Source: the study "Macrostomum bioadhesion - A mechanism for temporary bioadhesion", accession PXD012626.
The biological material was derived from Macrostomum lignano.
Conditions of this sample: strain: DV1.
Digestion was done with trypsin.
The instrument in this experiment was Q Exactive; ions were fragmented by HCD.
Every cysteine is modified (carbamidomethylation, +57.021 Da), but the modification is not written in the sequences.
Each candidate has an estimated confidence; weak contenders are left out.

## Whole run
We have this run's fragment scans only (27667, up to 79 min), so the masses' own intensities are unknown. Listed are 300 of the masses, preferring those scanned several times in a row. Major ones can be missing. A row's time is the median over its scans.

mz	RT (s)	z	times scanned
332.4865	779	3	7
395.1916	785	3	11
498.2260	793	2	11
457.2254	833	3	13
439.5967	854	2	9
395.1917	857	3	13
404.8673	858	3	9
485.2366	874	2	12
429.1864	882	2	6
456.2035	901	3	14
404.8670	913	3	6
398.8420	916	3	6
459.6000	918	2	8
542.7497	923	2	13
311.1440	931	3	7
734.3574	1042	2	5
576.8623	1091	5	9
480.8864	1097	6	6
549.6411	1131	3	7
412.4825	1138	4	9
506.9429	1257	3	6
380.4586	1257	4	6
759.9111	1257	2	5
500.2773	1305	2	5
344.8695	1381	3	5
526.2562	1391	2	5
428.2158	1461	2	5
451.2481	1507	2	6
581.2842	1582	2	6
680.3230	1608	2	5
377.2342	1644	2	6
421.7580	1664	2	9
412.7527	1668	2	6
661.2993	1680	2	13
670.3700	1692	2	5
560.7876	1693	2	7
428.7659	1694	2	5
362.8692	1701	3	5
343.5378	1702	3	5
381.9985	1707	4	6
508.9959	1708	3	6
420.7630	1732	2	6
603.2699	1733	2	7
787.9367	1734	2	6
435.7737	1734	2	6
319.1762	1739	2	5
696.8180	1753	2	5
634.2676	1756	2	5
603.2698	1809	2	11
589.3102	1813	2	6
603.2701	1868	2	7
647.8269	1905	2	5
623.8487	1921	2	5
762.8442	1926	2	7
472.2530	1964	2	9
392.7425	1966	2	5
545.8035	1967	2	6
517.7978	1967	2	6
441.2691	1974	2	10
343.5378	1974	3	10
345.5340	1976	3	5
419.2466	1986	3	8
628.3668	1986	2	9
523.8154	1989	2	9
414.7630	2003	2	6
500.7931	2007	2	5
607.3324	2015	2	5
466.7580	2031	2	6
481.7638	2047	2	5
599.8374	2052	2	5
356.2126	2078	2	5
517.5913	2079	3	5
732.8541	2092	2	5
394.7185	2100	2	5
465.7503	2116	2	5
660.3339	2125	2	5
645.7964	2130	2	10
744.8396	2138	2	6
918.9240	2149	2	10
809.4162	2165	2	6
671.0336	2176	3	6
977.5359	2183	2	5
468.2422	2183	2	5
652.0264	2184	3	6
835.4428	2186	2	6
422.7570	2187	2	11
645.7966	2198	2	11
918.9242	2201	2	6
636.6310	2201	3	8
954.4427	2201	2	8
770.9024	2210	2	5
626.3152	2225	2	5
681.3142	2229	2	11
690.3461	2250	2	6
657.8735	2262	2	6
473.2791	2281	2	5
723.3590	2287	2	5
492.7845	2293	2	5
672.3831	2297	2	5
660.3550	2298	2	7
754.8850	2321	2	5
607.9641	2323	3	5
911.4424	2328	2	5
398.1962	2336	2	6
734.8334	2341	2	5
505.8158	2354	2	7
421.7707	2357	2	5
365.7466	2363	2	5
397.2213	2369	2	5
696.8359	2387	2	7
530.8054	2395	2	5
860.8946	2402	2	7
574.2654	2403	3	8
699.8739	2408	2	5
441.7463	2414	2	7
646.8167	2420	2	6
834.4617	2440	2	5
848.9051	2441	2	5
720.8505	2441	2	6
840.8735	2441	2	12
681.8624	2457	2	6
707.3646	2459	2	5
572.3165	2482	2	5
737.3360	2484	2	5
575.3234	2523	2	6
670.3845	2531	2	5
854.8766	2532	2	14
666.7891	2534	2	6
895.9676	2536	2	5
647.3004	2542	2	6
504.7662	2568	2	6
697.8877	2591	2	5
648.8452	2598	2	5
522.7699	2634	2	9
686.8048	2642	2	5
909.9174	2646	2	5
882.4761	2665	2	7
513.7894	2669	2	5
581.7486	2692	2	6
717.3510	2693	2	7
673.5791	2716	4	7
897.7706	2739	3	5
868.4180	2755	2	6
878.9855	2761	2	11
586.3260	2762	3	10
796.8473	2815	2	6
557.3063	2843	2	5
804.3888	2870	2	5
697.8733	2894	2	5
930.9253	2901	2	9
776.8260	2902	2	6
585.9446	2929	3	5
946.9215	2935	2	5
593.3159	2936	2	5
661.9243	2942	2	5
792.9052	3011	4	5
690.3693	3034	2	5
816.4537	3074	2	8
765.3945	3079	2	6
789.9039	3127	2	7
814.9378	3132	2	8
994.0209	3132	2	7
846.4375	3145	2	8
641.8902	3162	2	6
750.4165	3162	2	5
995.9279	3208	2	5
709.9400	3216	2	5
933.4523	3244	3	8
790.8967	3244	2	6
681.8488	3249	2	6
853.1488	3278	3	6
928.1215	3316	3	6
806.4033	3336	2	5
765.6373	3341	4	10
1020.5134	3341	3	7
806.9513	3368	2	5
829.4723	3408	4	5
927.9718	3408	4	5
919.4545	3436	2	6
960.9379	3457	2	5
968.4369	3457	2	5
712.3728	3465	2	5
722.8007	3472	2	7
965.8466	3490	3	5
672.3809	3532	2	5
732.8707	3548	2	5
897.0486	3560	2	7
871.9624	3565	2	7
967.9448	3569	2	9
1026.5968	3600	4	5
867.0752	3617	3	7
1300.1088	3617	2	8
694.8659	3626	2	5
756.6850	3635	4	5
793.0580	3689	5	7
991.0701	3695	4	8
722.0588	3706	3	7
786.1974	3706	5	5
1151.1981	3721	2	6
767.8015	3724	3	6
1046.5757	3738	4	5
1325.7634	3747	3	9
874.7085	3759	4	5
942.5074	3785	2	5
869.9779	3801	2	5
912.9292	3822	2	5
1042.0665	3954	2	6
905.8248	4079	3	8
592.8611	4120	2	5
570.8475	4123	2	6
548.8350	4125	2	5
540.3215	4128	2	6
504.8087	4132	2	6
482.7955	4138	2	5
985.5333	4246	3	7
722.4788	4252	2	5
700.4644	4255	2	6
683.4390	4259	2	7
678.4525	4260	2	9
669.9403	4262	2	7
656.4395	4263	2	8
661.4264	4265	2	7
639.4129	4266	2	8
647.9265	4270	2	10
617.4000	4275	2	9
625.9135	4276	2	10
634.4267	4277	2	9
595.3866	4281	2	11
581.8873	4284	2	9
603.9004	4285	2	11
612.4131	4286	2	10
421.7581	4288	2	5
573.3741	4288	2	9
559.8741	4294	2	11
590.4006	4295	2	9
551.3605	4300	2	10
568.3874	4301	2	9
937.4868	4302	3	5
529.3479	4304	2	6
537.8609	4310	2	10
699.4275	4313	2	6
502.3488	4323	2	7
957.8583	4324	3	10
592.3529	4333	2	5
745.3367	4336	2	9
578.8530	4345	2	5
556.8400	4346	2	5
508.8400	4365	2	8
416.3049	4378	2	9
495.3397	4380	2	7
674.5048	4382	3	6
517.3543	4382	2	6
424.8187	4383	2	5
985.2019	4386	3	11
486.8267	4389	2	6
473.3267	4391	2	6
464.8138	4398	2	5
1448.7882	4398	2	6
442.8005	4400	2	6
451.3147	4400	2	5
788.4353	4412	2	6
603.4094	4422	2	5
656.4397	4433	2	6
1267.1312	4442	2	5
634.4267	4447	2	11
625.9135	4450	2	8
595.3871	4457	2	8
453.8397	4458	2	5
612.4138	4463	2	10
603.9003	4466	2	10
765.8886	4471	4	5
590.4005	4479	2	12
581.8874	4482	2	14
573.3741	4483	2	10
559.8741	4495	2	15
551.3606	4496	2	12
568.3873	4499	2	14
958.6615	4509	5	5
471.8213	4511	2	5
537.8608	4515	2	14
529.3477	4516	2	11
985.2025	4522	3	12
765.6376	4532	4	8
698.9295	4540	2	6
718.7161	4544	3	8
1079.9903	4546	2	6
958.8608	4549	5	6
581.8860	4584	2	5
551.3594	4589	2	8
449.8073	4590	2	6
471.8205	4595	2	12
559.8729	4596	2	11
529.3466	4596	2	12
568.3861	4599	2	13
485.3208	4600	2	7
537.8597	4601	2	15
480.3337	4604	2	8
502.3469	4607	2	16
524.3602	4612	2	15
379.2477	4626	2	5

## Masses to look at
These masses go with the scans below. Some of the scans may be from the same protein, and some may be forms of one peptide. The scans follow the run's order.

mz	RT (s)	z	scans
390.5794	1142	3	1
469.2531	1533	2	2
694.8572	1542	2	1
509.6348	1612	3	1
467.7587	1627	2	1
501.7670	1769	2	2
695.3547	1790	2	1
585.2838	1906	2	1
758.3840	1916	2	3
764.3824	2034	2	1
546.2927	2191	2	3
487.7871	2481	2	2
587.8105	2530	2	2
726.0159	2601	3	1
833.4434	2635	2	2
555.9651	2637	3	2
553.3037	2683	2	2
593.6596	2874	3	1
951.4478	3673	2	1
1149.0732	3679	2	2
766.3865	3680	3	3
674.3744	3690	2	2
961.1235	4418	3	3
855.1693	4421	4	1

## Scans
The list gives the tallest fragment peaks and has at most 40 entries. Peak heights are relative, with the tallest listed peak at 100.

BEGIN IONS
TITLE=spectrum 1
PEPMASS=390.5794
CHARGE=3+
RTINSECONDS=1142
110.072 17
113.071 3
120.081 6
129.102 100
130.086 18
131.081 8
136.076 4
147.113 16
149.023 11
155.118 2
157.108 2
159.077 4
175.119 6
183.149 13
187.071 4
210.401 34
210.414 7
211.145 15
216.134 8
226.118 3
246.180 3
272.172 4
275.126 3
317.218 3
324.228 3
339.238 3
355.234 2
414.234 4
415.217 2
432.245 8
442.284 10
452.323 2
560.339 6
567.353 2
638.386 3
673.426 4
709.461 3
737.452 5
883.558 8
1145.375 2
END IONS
Peaks accounted for: 147.113 = y1 +K, 246.180 = y2 +V, 317.218 = y3 +A, 432.245 = y4 +D, 560.339 = y5 +K, 673.426 = y6 +I, 883.558 = y8 +PL, 442.284 = y8^2+, 159.077 = b2 +AS, 129.102 = y1-18, 130.086 = y1-17, 414.234 = y4-18, 415.217 = y4-17, 131.081 = a2, 324.228 = int PLI, 339.238 = int KPL, 452.323 = int KPLI, 567.353 = int PLIKD, 638.386 = int PLIKDA
Best hit: ASKPLIKDAVK - 99%
From: Large ribosomal subunit protein uL23 N-terminal domain-containing protein (BOX15_Mlig022537g1, A0A267G2U2)

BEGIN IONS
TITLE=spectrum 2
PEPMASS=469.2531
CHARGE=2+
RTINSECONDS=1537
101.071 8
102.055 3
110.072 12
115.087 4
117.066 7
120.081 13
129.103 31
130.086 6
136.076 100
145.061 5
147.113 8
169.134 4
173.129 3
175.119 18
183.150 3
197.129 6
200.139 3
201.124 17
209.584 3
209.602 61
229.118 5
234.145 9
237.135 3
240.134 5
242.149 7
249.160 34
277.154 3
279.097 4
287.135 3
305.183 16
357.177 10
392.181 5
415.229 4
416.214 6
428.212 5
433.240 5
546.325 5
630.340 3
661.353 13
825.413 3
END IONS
Peaks accounted for: 147.113 = y1 +K, 234.145 = y2 +S, 305.183 = y3 +A, 433.240 = y4 +Q, 546.325 = y5 +I, 661.353 = y6 +D, 277.154 = b2 +LY, 392.181 = b3 +D, 129.103 = y1-18, 130.086 = y1-17, 415.229 = y4-18, 416.214 = y4-17, 249.160 = a2, 201.124 = int DI-28, 229.118 = int DI, 242.149 = int IQ, 279.097 = int YD, 287.135 = int QAS, 357.177 = int DIQ, 428.212 = int DIQA, 101.071 = Imm-Q, 136.076 = Imm-Y
Best hit: LYDIQASK - 99%
From: Large ribosomal subunit protein uL23 N-terminal domain-containing protein (BOX15_Mlig022537g1, A0A267G2U2)

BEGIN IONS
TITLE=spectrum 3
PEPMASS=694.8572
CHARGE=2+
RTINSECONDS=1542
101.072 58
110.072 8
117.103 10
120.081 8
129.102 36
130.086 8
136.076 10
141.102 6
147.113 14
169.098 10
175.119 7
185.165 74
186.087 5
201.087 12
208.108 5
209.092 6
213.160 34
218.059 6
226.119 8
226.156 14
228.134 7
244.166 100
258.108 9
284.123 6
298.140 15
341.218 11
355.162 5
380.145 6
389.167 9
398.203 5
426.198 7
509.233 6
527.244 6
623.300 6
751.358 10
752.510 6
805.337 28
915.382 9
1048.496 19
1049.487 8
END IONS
Peaks accounted for: 147.113 = y1 +K, 244.166 = y2 +P, 623.300 = y5 +TYD, 751.358 = y7 +GA, 1048.496 = y10 +PAE, 213.160 = b2 +LV, 341.218 = b3 +Q, 129.102 = y1-18, 130.086 = y1-17, 226.156 = y2-18, 185.165 = a2, 141.102 = int PA-28, 169.098 = int PA, 201.087 = int AE, 226.119 = int QP, 228.134 = int VQ, 258.108 = int AEG, 298.140 = int PAE, 355.162 = int PAEG, 380.145 = int TYD, 426.198 = int QPAE, 527.244 = int PAEGAT, 101.072 = Imm-Q, 136.076 = Imm-Y
Best hit: LVQPAEGATYDPK - 99%
From: 10-formyltetrahydrofolate dehydrogenase (A0A1I8GVP2)

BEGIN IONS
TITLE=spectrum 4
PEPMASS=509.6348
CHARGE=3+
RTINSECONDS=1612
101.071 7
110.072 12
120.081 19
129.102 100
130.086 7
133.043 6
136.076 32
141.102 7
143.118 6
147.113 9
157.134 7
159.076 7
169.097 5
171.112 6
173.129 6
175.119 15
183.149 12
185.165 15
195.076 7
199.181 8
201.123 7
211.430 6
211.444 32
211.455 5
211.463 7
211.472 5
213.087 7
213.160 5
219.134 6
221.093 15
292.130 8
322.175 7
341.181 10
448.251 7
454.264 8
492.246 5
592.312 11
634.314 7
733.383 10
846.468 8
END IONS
Peaks accounted for: 175.119 = y1 +R, 448.251 = y4 +SVS, 634.314 = y6 +AD, 733.383 = y7 +V, 846.468 = y8 +I
Best hit: KVPDKLIVADSVSR - 90%
From: Proteasome subunit alpha type (A0A1I8IQN0)

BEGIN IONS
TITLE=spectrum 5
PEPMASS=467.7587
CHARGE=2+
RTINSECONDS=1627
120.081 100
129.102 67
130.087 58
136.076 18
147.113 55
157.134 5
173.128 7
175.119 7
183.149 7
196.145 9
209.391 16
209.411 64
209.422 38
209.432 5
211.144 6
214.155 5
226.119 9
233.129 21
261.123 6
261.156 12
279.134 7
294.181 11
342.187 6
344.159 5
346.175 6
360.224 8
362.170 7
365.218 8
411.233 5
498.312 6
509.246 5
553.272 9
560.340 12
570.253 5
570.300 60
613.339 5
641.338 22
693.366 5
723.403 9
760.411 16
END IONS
Peaks accounted for: 147.113 = y1 +K, 294.181 = y2 +F, 365.218 = y3 +A, 342.187 = b3 +RNA, 570.300 = b5 +LD, 641.338 = b6 +A, 129.102 = y1-18, 130.087 = y1-17, 553.272 = b5-17, 613.339 = a6, 120.081 = Imm-F
Best hit: RNALDAFK - 98%
From: Large ribosomal subunit protein uL23 N-terminal domain-containing protein (BOX15_Mlig022537g1, A0A267G2U2)

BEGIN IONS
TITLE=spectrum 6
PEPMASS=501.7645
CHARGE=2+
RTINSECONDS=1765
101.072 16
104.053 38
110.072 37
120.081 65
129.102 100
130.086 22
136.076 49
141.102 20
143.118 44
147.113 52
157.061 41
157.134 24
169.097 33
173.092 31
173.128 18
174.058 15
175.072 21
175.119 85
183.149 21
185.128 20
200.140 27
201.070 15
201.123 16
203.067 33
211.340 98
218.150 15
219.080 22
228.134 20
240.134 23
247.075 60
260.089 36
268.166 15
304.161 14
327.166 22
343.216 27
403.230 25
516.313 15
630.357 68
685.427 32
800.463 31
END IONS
Peaks accounted for: 175.119 = y1 +R, 304.161 = y2 +E, 403.230 = y3 +V, 516.313 = y4 +L, 630.357 = y5 +N, 800.463 = y7 +GI, 203.067 = b2 +SD, 260.089 = b3 +G, 175.072 = a2
Best hit: SDGINLVER - 99%
From: alkaline phosphatase (BOX15_Mlig000264g3, A0A267FVX4)

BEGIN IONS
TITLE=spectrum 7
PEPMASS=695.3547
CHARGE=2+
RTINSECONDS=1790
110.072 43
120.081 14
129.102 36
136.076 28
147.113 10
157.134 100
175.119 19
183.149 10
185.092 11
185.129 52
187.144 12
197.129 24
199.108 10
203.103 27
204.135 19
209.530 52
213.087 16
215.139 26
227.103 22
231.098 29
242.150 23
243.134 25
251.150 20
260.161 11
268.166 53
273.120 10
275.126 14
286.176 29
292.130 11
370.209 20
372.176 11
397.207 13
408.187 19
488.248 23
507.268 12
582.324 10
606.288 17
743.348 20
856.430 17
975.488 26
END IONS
Peaks accounted for: 370.209 = y3 +HLT, 507.268 = y4 +H, 975.488 = y8, 488.248 = y8^2+, 185.129 = b2 +AL, 286.176 = b3 +T, 215.139 = y2-18, 268.166 = b3-18, 397.207 = b4-18, 157.134 = a2, 199.108 = int EP-28, 203.103 = int TE-28, 213.087 = int TE-18, 227.103 = int EP, 231.098 = int TE, 243.134 = int EI, 251.150 = int HL, 275.126 = int HH, 372.176 = int EIE, 606.288 = int PEIEH, 743.348 = int PEIEHH, 110.072 = Imm-H
Best hit: ALTEPEIEHHLT - 85%
From: Proteasome subunit alpha type (A0A1I8IQN0)

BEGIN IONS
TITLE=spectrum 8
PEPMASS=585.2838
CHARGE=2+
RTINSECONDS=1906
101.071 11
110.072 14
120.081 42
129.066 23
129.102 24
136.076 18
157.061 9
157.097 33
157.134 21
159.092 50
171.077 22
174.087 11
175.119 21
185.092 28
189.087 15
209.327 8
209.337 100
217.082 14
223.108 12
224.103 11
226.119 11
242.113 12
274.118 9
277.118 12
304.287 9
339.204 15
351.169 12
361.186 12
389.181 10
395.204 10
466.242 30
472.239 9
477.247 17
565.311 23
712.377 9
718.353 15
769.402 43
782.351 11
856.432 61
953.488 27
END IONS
Peaks accounted for: 175.119 = y1 +R, 395.204 = y3 +GY, 466.242 = y4 +A, 565.311 = y5 +V, 712.377 = y6 +F, 769.402 = y7 +G, 856.432 = y8 +S, 953.488 = y9 +P, 477.247 = y9^2+, 217.082 = b2 +TD, 189.087 = a2, 224.103 = int PSG-18, 242.113 = int PSG, 389.181 = int PSGF, 120.081 = Imm-F, 136.076 = Imm-Y
Best hit: TDPSGFVAGYR - 99%
From: Proteasome subunit alpha type (A0A1I8IQN0)

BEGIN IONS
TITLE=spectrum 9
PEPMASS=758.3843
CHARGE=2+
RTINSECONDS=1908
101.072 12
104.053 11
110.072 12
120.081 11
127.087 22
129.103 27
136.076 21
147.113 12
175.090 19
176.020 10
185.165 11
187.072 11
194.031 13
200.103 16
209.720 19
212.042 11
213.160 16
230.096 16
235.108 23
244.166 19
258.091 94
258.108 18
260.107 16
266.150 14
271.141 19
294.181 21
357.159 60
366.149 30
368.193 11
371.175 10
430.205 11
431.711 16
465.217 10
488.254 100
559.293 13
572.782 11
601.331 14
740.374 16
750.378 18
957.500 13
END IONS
Peaks accounted for: 147.113 = y1 +K, 244.166 = y2 +P, 601.331 = y7, 957.500 = y10 +DQI, 260.107 = b3 +AMG, 129.103 = y1-18, 175.090 = a2, 101.072 = Imm-Q, 104.053 = Imm-M
Best hit: AMGEAVDQIAAGSAPK - 70%
From: 10-formyltetrahydrofolate dehydrogenase (A0A1I8GVP2), if the peptide is right

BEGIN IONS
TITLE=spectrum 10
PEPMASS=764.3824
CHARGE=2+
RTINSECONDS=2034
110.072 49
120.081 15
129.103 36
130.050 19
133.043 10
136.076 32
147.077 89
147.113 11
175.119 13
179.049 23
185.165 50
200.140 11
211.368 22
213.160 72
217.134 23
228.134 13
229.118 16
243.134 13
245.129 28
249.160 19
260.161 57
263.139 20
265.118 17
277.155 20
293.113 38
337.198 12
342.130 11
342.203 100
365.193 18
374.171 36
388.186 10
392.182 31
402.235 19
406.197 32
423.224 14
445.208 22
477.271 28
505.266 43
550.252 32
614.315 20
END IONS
Peaks accounted for: 147.113 = y1 +K, 402.235 = y4 +GPT, 614.315 = y6 +PD, 228.134 = b3 +GVA, 365.193 = b4 +H, 129.103 = a2, 200.140 = a3, 337.198 = a4, 110.072 = Imm-H, 136.076 = Imm-Y
Best hit: GVAHISWYPDGPTK - 90%
From: Uncharacterized protein (BOX15_Mlig008431g2, A0A267EJ23)

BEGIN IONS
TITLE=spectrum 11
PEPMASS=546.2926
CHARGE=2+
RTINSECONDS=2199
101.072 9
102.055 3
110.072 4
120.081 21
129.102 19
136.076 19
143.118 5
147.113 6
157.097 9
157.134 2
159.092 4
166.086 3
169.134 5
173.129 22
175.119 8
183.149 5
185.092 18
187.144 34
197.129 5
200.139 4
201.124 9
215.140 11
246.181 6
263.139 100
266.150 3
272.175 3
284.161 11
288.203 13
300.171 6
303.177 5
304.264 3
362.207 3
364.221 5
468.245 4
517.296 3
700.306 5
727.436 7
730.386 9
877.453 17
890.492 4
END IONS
Peaks accounted for: 175.119 = y1 +R, 303.177 = y2 +Q, 730.386 = y6, 877.453 = y7 +F, 215.140 = b2 +TI, 362.207 = b3 +F, 197.129 = b2-18, 187.144 = a2, 101.072 = Imm-Q, 102.055 = Imm-E, 120.081 = Imm-F
Best hit: TIFGQLEQR - 45%
From: PCIF1 WW domain-containing protein (BOX15_Mlig000263g6, A0A267E5H1), if the peptide is right

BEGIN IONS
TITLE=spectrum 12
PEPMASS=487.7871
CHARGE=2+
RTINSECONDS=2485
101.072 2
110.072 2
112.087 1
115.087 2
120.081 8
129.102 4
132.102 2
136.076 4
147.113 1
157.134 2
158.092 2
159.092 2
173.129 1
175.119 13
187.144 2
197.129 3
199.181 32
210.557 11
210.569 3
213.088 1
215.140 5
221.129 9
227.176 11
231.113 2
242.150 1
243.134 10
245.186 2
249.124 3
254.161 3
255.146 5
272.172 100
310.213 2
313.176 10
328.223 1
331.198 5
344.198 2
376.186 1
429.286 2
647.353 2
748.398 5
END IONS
Peaks accounted for: 175.119 = y1 +R, 272.172 = y2 +P, 647.353 = y5 +FID, 748.398 = y6 +T, 227.176 = b2 +IL, 328.223 = b3 +T, 158.092 = y1-17, 254.161 = y2-18, 255.146 = y2-17, 310.213 = b3-18, 199.181 = a2, 187.144 = int LT-28, 197.129 = int LT-18, 213.088 = int DP, 215.140 = int LT, 221.129 = int TF-28, 231.113 = int TF-18, 249.124 = int TF, 376.186 = int FID, 112.087 = Imm-R-17, 120.081 = Imm-F
Best hit: ILTFIDPR - 50%
From: MI domain-containing protein (A0A1I8G5X0), if the peptide is right

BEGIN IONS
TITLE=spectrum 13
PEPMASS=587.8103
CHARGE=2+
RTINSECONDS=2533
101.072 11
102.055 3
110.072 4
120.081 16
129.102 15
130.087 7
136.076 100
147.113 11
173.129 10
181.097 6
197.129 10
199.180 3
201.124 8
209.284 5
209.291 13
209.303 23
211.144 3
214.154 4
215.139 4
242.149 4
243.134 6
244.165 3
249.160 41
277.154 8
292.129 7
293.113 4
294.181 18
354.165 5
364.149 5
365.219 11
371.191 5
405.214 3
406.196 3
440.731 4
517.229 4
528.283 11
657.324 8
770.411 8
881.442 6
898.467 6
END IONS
Peaks accounted for: 147.113 = y1 +K, 294.181 = y2 +F, 365.219 = y3 +A, 528.283 = y4 +Y, 657.324 = y5 +E, 770.411 = y6 +I, 898.467 = y7 +Q, 277.154 = b2 +LY, 405.214 = b3 +Q, 881.442 = b7, 129.102 = y1-18, 130.087 = y1-17, 440.731 = y7-18^2+, 249.160 = a2, 214.154 = int QI-28, 215.139 = int IE-28, 242.149 = int QI, 243.134 = int IE, 292.129 = int YQ, 293.113 = int EY, 364.149 = int EYA, 371.191 = int QIE, 406.196 = int IEY, 101.072 = Imm-Q, 102.055 = Imm-E, 120.081 = Imm-F, 136.076 = Imm-Y
Best hit: LYQIEYAFK - 99%
From: Proteasome subunit alpha type (A0A1I8IQN0)

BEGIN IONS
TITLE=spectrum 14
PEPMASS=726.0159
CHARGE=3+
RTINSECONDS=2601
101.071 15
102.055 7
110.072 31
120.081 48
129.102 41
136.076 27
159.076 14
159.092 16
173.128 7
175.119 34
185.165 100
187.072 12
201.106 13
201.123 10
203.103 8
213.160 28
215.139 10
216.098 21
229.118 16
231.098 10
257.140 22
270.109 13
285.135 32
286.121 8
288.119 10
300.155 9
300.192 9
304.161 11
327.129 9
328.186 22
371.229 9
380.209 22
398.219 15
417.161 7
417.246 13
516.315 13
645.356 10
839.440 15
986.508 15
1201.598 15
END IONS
Peaks accounted for: 175.119 = y1 +R, 304.161 = y2 +E, 417.246 = y3 +L, 516.315 = y4 +V, 645.356 = y5 +E, 839.440 = y7 +GH, 986.508 = y8 +F, 1201.598 = y10 +SQ, 213.160 = b2 +VL, 328.186 = b3 +D, 185.165 = a2, 300.192 = a3, 159.076 = int DA-28, 187.072 = int DA, 201.123 = int LD-28, 203.103 = int TE-28, 216.098 = int SQ, 229.118 = int LD, 231.098 = int TE, 270.109 = int DAT-18, 288.119 = int DAT, 300.155 = int LDA, 417.161 = int DATE, 101.071 = Imm-Q, 102.055 = Imm-E, 110.072 = Imm-H, 120.081 = Imm-F
Best hit: VLDATESQMSQFGHEVLER - 99%
From: Uncharacterized protein (BOX15_Mlig004829g1, A0A267FTD6)

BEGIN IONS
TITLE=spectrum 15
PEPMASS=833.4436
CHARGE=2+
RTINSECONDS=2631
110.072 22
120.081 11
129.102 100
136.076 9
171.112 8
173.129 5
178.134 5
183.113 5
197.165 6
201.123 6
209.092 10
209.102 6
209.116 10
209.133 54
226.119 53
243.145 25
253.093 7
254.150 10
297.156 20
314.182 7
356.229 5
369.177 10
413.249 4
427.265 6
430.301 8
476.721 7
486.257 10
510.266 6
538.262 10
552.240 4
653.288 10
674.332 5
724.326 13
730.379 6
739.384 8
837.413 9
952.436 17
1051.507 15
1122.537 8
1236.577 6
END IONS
Peaks accounted for: 430.301 = y4, 201.123 = b2 +LS, 538.262 = b5 +AEH, 653.288 = b6 +D, 724.326 = b7 +A, 837.413 = b8 +L, 952.436 = b9 +D, 476.721 = b9^2+, 1051.507 = b10 +V, 1122.537 = b11 +A, 1236.577 = b12 +N, 739.384 = b14^2+ +KI, 171.112 = y2-18, 183.113 = b2-18, 254.150 = b3-18, 674.332 = b13-17^2+, 730.379 = b14-18^2+, 173.129 = a2, 510.266 = a5, 314.182 = int ANK, 356.229 = int NKI, 413.249 = int VANK, 427.265 = int ANKI, 110.072 = Imm-H
Best hit: LSAEHDALDVANKIGI - 99%
From: Large ribosomal subunit protein uL23 N-terminal domain-containing protein (BOX15_Mlig022537g1, A0A267G2U2)

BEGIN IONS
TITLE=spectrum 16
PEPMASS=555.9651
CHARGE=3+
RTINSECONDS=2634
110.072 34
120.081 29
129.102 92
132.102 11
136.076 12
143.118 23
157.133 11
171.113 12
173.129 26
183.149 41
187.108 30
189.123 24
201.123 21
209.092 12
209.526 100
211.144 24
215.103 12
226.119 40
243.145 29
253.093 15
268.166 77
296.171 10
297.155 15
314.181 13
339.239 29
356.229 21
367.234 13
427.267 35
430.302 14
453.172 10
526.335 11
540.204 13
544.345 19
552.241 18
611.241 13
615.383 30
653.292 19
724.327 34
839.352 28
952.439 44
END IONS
Same neutral mass as scan 15, in a different charge state and at about the same time. Recurring here: scan 15's b2, b6, b7, b9 and y4.
Peaks accounted for: 132.102 = y1 +I, 189.123 = y2 +G, 430.302 = y4 +KI, 544.345 = y5 +N, 615.383 = y6 +A, 201.123 = b2 +LS, 653.292 = b6, 724.327 = b7 +A, 952.439 = b9 +LD, 171.113 = y2-18, 173.129 = a2, 314.181 = int ANK, 356.229 = int NKI, 427.267 = int ANKI, 453.172 = int AEHD, 110.072 = Imm-H
Best hit: LSAEHDALDVANKIGI - 99%
From: Large ribosomal subunit protein uL23 N-terminal domain-containing protein (BOX15_Mlig022537g1, A0A267G2U2)

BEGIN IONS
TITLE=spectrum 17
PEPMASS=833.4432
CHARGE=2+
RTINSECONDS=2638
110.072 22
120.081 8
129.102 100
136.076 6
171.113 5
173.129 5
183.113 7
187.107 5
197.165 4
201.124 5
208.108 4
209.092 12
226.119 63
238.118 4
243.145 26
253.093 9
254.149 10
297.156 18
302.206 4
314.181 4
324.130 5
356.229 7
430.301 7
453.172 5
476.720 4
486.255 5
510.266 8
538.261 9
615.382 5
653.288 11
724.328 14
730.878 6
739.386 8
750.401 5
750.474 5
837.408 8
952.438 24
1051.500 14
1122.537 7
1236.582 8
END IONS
The same precursor as scan 15 and at about the same time. Recurring here: scan 15's b8, b9, b9^2+, b10, b11, b12, b14^2+ and y4.
Peaks accounted for: 302.206 = y3 +IGI, 430.301 = y4 +K, 615.382 = y6 +AN, 201.124 = b2 +LS, 538.261 = b5 +AEH, 653.288 = b6 +D, 724.328 = b7 +A, 837.408 = b8 +L, 952.438 = b9 +D, 476.720 = b9^2+, 1051.500 = b10 +V, 1122.537 = b11 +A, 1236.582 = b12 +N, 739.386 = b14^2+ +KI, 171.113 = y2-18, 183.113 = b2-18, 254.149 = b3-18, 730.878 = b14-17^2+, 173.129 = a2, 510.266 = a5, 314.181 = int ANK, 324.130 = int HDA, 356.229 = int NKI, 453.172 = int AEHD, 110.072 = Imm-H
Best hit: LSAEHDALDVANKIGI - 99%
From: Large ribosomal subunit protein uL23 N-terminal domain-containing protein (BOX15_Mlig022537g1, A0A267G2U2)

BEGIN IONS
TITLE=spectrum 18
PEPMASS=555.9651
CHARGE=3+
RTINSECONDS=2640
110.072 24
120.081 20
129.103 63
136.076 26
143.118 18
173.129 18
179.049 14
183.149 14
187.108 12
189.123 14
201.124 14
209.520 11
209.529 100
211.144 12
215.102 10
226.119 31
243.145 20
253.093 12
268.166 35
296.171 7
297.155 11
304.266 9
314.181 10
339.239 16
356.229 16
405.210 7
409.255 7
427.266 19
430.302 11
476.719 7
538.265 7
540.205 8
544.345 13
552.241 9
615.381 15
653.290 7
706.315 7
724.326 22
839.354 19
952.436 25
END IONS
Same precursor as scan 16 and at about the same time. Recurring here: scan 16's b2, b6, b7, b9, y2, y4, y5 and y6.
Peaks accounted for: 189.123 = y2 +GI, 430.302 = y4 +KI, 544.345 = y5 +N, 615.381 = y6 +A, 201.124 = b2 +LS, 538.265 = b5 +AEH, 653.290 = b6 +D, 724.326 = b7 +A, 952.436 = b9 +LD, 476.719 = b9^2+, 706.315 = b7-18, 173.129 = a2, 314.181 = int ANK, 356.229 = int NKI, 427.266 = int ANKI, 110.072 = Imm-H
Best hit: LSAEHDALDVANKIGI - 99%
From: Large ribosomal subunit protein uL23 N-terminal domain-containing protein (BOX15_Mlig022537g1, A0A267G2U2)

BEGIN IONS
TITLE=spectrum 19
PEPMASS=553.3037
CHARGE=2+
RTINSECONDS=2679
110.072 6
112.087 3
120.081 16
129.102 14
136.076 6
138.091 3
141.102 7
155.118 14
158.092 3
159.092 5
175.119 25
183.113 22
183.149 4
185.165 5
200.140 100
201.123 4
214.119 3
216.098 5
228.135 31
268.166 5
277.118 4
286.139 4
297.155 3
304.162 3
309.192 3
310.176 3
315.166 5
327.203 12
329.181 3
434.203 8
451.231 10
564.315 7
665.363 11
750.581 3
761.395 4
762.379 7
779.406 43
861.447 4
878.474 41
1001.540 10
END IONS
Peaks accounted for: 175.119 = y1 +R, 304.162 = y2 +E, 451.231 = y3 +F, 564.315 = y4 +I, 665.363 = y5 +T, 779.406 = y6 +N, 878.474 = y7 +V, 228.135 = b2 +NL, 327.203 = b3 +V, 158.092 = y1-17, 434.203 = y3-17, 761.395 = y6-18, 762.379 = y6-17, 861.447 = y7-17, 309.192 = b3-18, 310.176 = b3-17, 200.140 = a2, 214.119 = int VN, 216.098 = int NT, 277.118 = int FE, 297.155 = int VNT-18, 315.166 = int VNT, 329.181 = int NTI, 112.087 = Imm-R-17, 120.081 = Imm-F
Best hit: NLVNTIFER - 99%
From: Uncharacterized protein (BOX15_Mlig008431g2, A0A267EJ23)

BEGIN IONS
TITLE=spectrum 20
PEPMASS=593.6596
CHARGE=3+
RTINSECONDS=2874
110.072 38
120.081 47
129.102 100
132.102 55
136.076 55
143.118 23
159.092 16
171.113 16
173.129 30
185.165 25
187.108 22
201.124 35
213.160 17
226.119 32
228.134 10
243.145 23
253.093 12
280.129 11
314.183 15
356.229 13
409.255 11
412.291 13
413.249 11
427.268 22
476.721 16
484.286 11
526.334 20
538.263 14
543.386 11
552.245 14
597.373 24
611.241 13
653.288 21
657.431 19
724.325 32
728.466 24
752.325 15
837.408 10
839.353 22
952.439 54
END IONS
Relative to scan 16, the neutral mass is about 113.08 Da heavier. Recurring here: that scan's b2, b6, b7, b9 and y1. Moved by the same mass: scan 16's y4 to 543.386 (y5 here), y5 to 657.431 (y6 here), y6 to 728.466 (y7 here).
Peaks accounted for: 132.102 = y1 +I, 543.386 = y5, 657.431 = y6 +N, 728.466 = y7 +A, 201.124 = b2 +LS, 538.263 = b5 +AEH, 653.288 = b6 +D, 724.325 = b7 +A, 837.408 = b8 +L, 952.439 = b9 +D, 476.721 = b9^2+, 356.229 = y7-17^2+, 173.129 = a2, 314.183 = int ANK, 412.291 = int KIGI, 413.249 = int VANK, 427.268 = int ANKI, 110.072 = Imm-H
Best hit: LSAEHDALDVANKIGII - 99%
From: Large ribosomal subunit protein uL23 N-terminal domain-containing protein (BOX15_Mlig022537g1, A0A267G2U2)

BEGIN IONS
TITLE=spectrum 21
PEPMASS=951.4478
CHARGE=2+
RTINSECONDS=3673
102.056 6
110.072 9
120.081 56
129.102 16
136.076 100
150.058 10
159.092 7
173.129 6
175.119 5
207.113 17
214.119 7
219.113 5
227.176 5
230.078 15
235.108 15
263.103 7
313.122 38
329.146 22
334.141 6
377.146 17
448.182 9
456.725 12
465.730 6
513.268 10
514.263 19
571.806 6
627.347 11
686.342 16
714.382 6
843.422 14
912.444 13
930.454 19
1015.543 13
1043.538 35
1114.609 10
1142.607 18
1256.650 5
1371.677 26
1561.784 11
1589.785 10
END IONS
Peaks accounted for: no assignments
Best hit: no peptide assigned

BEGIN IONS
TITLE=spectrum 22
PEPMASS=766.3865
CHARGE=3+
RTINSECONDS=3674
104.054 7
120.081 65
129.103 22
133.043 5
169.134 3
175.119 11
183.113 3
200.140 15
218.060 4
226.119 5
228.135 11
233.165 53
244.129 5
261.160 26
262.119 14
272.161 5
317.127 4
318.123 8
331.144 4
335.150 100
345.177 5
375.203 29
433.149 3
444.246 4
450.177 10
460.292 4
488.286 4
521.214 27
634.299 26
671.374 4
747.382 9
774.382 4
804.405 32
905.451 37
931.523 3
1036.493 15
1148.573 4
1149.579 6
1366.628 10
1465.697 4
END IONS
Peaks accounted for: 175.119 = y1 +R, 335.150 = y2 +C, 450.177 = y3 +D, 521.214 = y4 +A, 634.299 = y5 +L, 747.382 = y6 +L, 804.405 = y7 +G, 905.451 = y8 +T, 1036.493 = y9 +M, 1149.579 = y10 +L, 1366.628 = y12 +GC, 1465.697 = y13 +V, 261.160 = b2 +LF, 375.203 = b3 +N, 488.286 = b4 +L, 931.523 = b8, 1148.573 = b10 +GC, 318.123 = y2-17, 433.149 = y3-17, 233.165 = a2, 460.292 = a4, 200.140 = int NL-28, 218.060 = int GC, 228.135 = int NL, 244.129 = int DK, 262.119 = int FN, 272.161 = int TGL, 317.127 = int VGC, 331.144 = int GCL, 345.177 = int TDK, 444.246 = int TDKV, 104.054 = Imm-M, 120.081 = Imm-F, 133.043 = Imm-C(cam)
Best hit: LFNLTDKVGCLMTGLLADCR - 99%
From: Proteasome subunit alpha type (A0A1I8IQN0)

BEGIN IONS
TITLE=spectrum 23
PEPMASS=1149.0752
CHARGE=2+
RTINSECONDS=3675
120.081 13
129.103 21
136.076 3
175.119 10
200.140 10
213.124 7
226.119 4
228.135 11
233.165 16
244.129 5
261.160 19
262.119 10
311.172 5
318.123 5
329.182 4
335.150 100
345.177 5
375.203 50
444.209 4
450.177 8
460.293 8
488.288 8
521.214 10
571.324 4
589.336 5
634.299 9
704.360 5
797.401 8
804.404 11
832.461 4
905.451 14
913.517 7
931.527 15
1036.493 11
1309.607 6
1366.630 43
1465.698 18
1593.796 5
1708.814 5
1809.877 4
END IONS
Same neutral mass as scan 22, at another charge and at about the same time. Recurring here: scan 22's y3, y4, y5, y7, y8, y9, y12 and y13.
Peaks accounted for: 175.119 = y1 +R, 335.150 = y2 +C, 450.177 = y3 +D, 521.214 = y4 +A, 634.299 = y5 +L, 804.404 = y7 +GL, 905.451 = y8 +T, 1036.493 = y9 +M, 1309.607 = y11 +CL, 1366.630 = y12 +G, 1465.698 = y13 +V, 1593.796 = y14 +K, 797.401 = y14^2+, 1708.814 = y15 +D, 1809.877 = y16 +T, 261.160 = b2 +LF, 375.203 = b3 +N, 488.288 = b4 +L, 589.336 = b5 +T, 704.360 = b6 +D, 832.461 = b7 +K, 931.527 = b8 +V, 318.123 = y2-17, 571.324 = b5-18, 913.517 = b8-18, 233.165 = a2, 460.293 = a4, 200.140 = int NL-28, 228.135 = int NL, 244.129 = int DK, 262.119 = int FN, 311.172 = int NLT-18, 329.182 = int NLT, 345.177 = int TDK, 444.209 = int NLTD, 120.081 = Imm-F
Best hit: LFNLTDKVGCLMTGLLADCR - 99%
From: Proteasome subunit alpha type (A0A1I8IQN0)

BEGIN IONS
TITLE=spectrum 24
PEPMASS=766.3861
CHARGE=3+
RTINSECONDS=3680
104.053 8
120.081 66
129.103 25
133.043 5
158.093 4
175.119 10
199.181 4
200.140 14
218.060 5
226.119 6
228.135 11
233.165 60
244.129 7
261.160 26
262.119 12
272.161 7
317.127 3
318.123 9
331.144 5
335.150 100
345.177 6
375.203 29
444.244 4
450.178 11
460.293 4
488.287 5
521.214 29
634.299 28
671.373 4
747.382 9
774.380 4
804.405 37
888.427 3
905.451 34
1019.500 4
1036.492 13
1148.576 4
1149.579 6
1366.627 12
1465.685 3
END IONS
The same neutral mass as scan 23, in a different charge state and at about the same time. Shared peaks include scan 23's y3, y4, y5, y7, y8, y9, y12 and y13.
Peaks accounted for: 175.119 = y1 +R, 335.150 = y2 +C, 450.178 = y3 +D, 521.214 = y4 +A, 634.299 = y5 +L, 747.382 = y6 +L, 804.405 = y7 +G, 905.451 = y8 +T, 1036.492 = y9 +M, 1149.579 = y10 +L, 1366.627 = y12 +GC, 1465.685 = y13 +V, 261.160 = b2 +LF, 375.203 = b3 +N, 488.287 = b4 +L, 1148.576 = b10, 158.093 = y1-17, 318.123 = y2-17, 888.427 = y8-17, 233.165 = a2, 460.293 = a4, 200.140 = int NL-28, 218.060 = int GC, 228.135 = int NL, 244.129 = int DK, 262.119 = int FN, 272.161 = int TGL, 317.127 = int VGC, 331.144 = int GCL, 345.177 = int TDK, 444.244 = int TDKV, 104.053 = Imm-M, 120.081 = Imm-F, 133.043 = Imm-C(cam)
Best hit: LFNLTDKVGCLMTGLLADCR - 99%
From: Proteasome subunit alpha type (A0A1I8IQN0)

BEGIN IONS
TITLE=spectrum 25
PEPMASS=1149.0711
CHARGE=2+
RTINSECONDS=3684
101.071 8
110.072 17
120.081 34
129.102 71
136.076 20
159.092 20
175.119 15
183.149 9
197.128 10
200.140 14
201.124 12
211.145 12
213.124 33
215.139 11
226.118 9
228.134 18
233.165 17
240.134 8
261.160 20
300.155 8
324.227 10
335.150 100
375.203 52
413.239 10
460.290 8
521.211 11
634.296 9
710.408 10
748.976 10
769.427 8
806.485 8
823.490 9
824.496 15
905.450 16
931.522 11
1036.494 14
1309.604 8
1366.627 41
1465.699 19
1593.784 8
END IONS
Same precursor as scan 23 and at about the same time. The peaks in common include scan 23's y4, y5, y8, y9, y11, y12, y13 and y14.
Peaks accounted for: 175.119 = y1 +R, 335.150 = y2 +C, 521.211 = y4 +AD, 634.296 = y5 +L, 905.450 = y8 +TGL, 1036.494 = y9 +M, 1309.604 = y11 +CL, 1366.627 = y12 +G, 1465.699 = y13 +V, 1593.784 = y14 +K, 261.160 = b2 +LF, 375.203 = b3 +N, 931.522 = b8, 233.165 = a2, 197.128 = int LT-18, 200.140 = int NL-28, 215.139 = int LT, 228.134 = int NL, 300.155 = int LAD, 413.239 = int LLAD, 120.081 = Imm-F
Best hit: LFNLTDKVGCLMTGLLADCR - 99%
From: Proteasome subunit alpha type (A0A1I8IQN0)

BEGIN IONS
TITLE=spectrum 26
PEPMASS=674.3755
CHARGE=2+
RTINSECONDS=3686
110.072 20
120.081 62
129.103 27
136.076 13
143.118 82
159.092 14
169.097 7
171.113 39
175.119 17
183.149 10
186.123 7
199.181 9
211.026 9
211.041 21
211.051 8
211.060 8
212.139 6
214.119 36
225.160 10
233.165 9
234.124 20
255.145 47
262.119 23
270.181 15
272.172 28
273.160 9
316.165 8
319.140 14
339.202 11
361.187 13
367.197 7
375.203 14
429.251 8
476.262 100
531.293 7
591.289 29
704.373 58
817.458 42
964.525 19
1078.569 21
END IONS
Peaks accounted for: 175.119 = y1 +R, 272.172 = y2 +P, 476.262 = y4 +GF, 591.289 = y5 +D, 704.373 = y6 +I, 817.458 = y7 +I, 964.525 = y8 +F, 1078.569 = y9 +N, 171.113 = b2 +GL, 270.181 = b3 +V, 531.293 = b5 +NF, 255.145 = y2-17, 367.197 = b4-17, 143.118 = a2, 186.123 = int VN-28, 214.119 = int VN, 234.124 = int NF-28, 262.119 = int NF, 361.187 = int VNF, 375.203 = int NFI, 120.081 = Imm-F
Best hit: GLVNFIIDGFPR - 99%
From: UMP/CMP kinase (A0A1I8G8C2)

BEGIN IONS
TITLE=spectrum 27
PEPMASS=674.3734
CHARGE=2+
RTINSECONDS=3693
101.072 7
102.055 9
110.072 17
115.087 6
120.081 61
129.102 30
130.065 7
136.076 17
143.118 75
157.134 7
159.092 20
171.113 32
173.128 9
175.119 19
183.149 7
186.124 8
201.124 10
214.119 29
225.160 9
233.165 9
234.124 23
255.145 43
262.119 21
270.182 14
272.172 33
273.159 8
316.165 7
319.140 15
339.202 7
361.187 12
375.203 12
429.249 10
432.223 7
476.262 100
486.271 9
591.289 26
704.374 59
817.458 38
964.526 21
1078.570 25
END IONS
The same precursor as scan 26 and at about the same time. The peaks in common include that scan's y1, y2, y4, y5, y6, y7, y8 and y9.
Peaks accounted for: 175.119 = y1 +R, 272.172 = y2 +P, 476.262 = y4 +GF, 591.289 = y5 +D, 704.374 = y6 +I, 817.458 = y7 +I, 964.526 = y8 +F, 1078.570 = y9 +N, 171.113 = b2 +GL, 270.182 = b3 +V, 255.145 = y2-17, 143.118 = a2, 186.124 = int VN-28, 214.119 = int VN, 234.124 = int NF-28, 262.119 = int NF, 361.187 = int VNF, 375.203 = int NFI, 120.081 = Imm-F
Best hit: GLVNFIIDGFPR - 99%
From: UMP/CMP kinase (A0A1I8G8C2)

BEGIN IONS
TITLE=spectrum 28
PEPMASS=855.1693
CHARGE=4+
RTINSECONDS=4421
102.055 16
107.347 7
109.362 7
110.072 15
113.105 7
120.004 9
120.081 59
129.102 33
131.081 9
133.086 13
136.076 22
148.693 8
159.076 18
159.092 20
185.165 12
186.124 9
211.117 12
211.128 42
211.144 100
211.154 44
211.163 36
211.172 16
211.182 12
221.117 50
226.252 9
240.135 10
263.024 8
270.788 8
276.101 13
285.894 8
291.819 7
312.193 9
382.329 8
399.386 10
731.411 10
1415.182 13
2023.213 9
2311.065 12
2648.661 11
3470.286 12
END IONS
Peaks accounted for: no assignments
Best hit: unassigned

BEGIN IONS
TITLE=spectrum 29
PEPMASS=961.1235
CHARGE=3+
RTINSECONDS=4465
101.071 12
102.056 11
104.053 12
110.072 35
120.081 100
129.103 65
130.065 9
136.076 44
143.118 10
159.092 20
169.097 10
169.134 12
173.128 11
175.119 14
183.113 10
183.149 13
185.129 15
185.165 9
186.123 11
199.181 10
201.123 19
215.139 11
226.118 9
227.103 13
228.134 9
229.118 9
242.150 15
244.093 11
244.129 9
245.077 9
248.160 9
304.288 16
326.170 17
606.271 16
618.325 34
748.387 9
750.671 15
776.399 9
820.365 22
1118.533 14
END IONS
Peaks accounted for: no assignments
Best hit: unassigned

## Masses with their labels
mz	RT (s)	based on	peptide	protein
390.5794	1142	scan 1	ASKPLIKDAVK	Large ribosomal subunit protein uL23 N-terminal domain-containing protein (A0A267G2U2)
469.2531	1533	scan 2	LYDIQASK	Large ribosomal subunit protein uL23 N-terminal domain-containing protein (A0A267G2U2)
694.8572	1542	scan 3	LVQPAEGATYDPK	10-formyltetrahydrofolate dehydrogenase (A0A1I8GVP2)
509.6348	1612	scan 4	KVPDKLIVADSVSR	Proteasome subunit alpha type (A0A1I8IQN0)
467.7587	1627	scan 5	RNALDAFK	Large ribosomal subunit protein uL23 N-terminal domain-containing protein (A0A267G2U2)
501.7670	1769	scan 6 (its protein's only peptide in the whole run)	SDGINLVER	alkaline phosphatase (A0A267FVX4) (rests on one peptide)
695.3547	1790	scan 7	ALTEPEIEHHLT	Proteasome subunit alpha type (A0A1I8IQN0)
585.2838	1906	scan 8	TDPSGFVAGYR	Proteasome subunit alpha type (A0A1I8IQN0)
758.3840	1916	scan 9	AMGEAVDQIAAGSAPK (uncertain)	10-formyltetrahydrofolate dehydrogenase (A0A1I8GVP2), if the peptide is right
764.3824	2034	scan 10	GVAHISWYPDGPTK	Uncharacterized protein (A0A267EJ23)
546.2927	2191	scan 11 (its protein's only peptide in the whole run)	TIFGQLEQR (only a guess)	PCIF1 WW domain-containing protein (A0A267E5H1), if the peptide is right (rests on one peptide)
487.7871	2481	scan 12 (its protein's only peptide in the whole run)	ILTFIDPR (uncertain)	MI domain-containing protein (A0A1I8G5X0), if the peptide is right (rests on one peptide)
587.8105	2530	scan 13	LYQIEYAFK	Proteasome subunit alpha type (A0A1I8IQN0)
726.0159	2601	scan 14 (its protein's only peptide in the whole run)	VLDATESQMSQFGHEVLER	Uncharacterized protein (A0A267FTD6) (rests on one peptide)
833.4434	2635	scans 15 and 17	LSAEHDALDVANKIGI	Large ribosomal subunit protein uL23 N-terminal domain-containing protein (A0A267G2U2)
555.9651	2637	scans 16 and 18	LSAEHDALDVANKIGI	Large ribosomal subunit protein uL23 N-terminal domain-containing protein (A0A267G2U2)
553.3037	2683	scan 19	NLVNTIFER	Uncharacterized protein (A0A267EJ23)
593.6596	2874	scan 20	LSAEHDALDVANKIGII	Large ribosomal subunit protein uL23 N-terminal domain-containing protein (A0A267G2U2)
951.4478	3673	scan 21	unknown	-
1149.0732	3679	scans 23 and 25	LFNLTDKVGCLMTGLLADCR	Proteasome subunit alpha type (A0A1I8IQN0)
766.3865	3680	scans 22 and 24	LFNLTDKVGCLMTGLLADCR	Proteasome subunit alpha type (A0A1I8IQN0)
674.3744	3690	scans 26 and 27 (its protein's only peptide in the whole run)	GLVNFIIDGFPR	UMP/CMP kinase (A0A1I8G8C2) (rests on one peptide)
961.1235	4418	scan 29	unknown	-
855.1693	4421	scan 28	unknown	-

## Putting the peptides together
- Scans 1, 2, 5, 15, 16, 17, 18 and 20: 5 peptides of Large ribosomal subunit protein uL23 N-terminal domain-containing protein (BOX15_Mlig022537g1, A0A267G2U2). These scans cover residues 50-57, 86-96, 98-105 and 122-138 of its 138 residues.
- Scans 4, 7, 8, 13, 22, 23, 24 and 25: 5 peptides of Proteasome subunit alpha type (A0A1I8IQN0). These scans cover residues 22-30, 55-88, 155-165 and 230-241 of its 247 residues.
- Scans 10 and 19: 2 peptides of Uncharacterized protein (BOX15_Mlig008431g2, A0A267EJ23). These scans cover residues 171-184 and 501-509 of its 638 residues.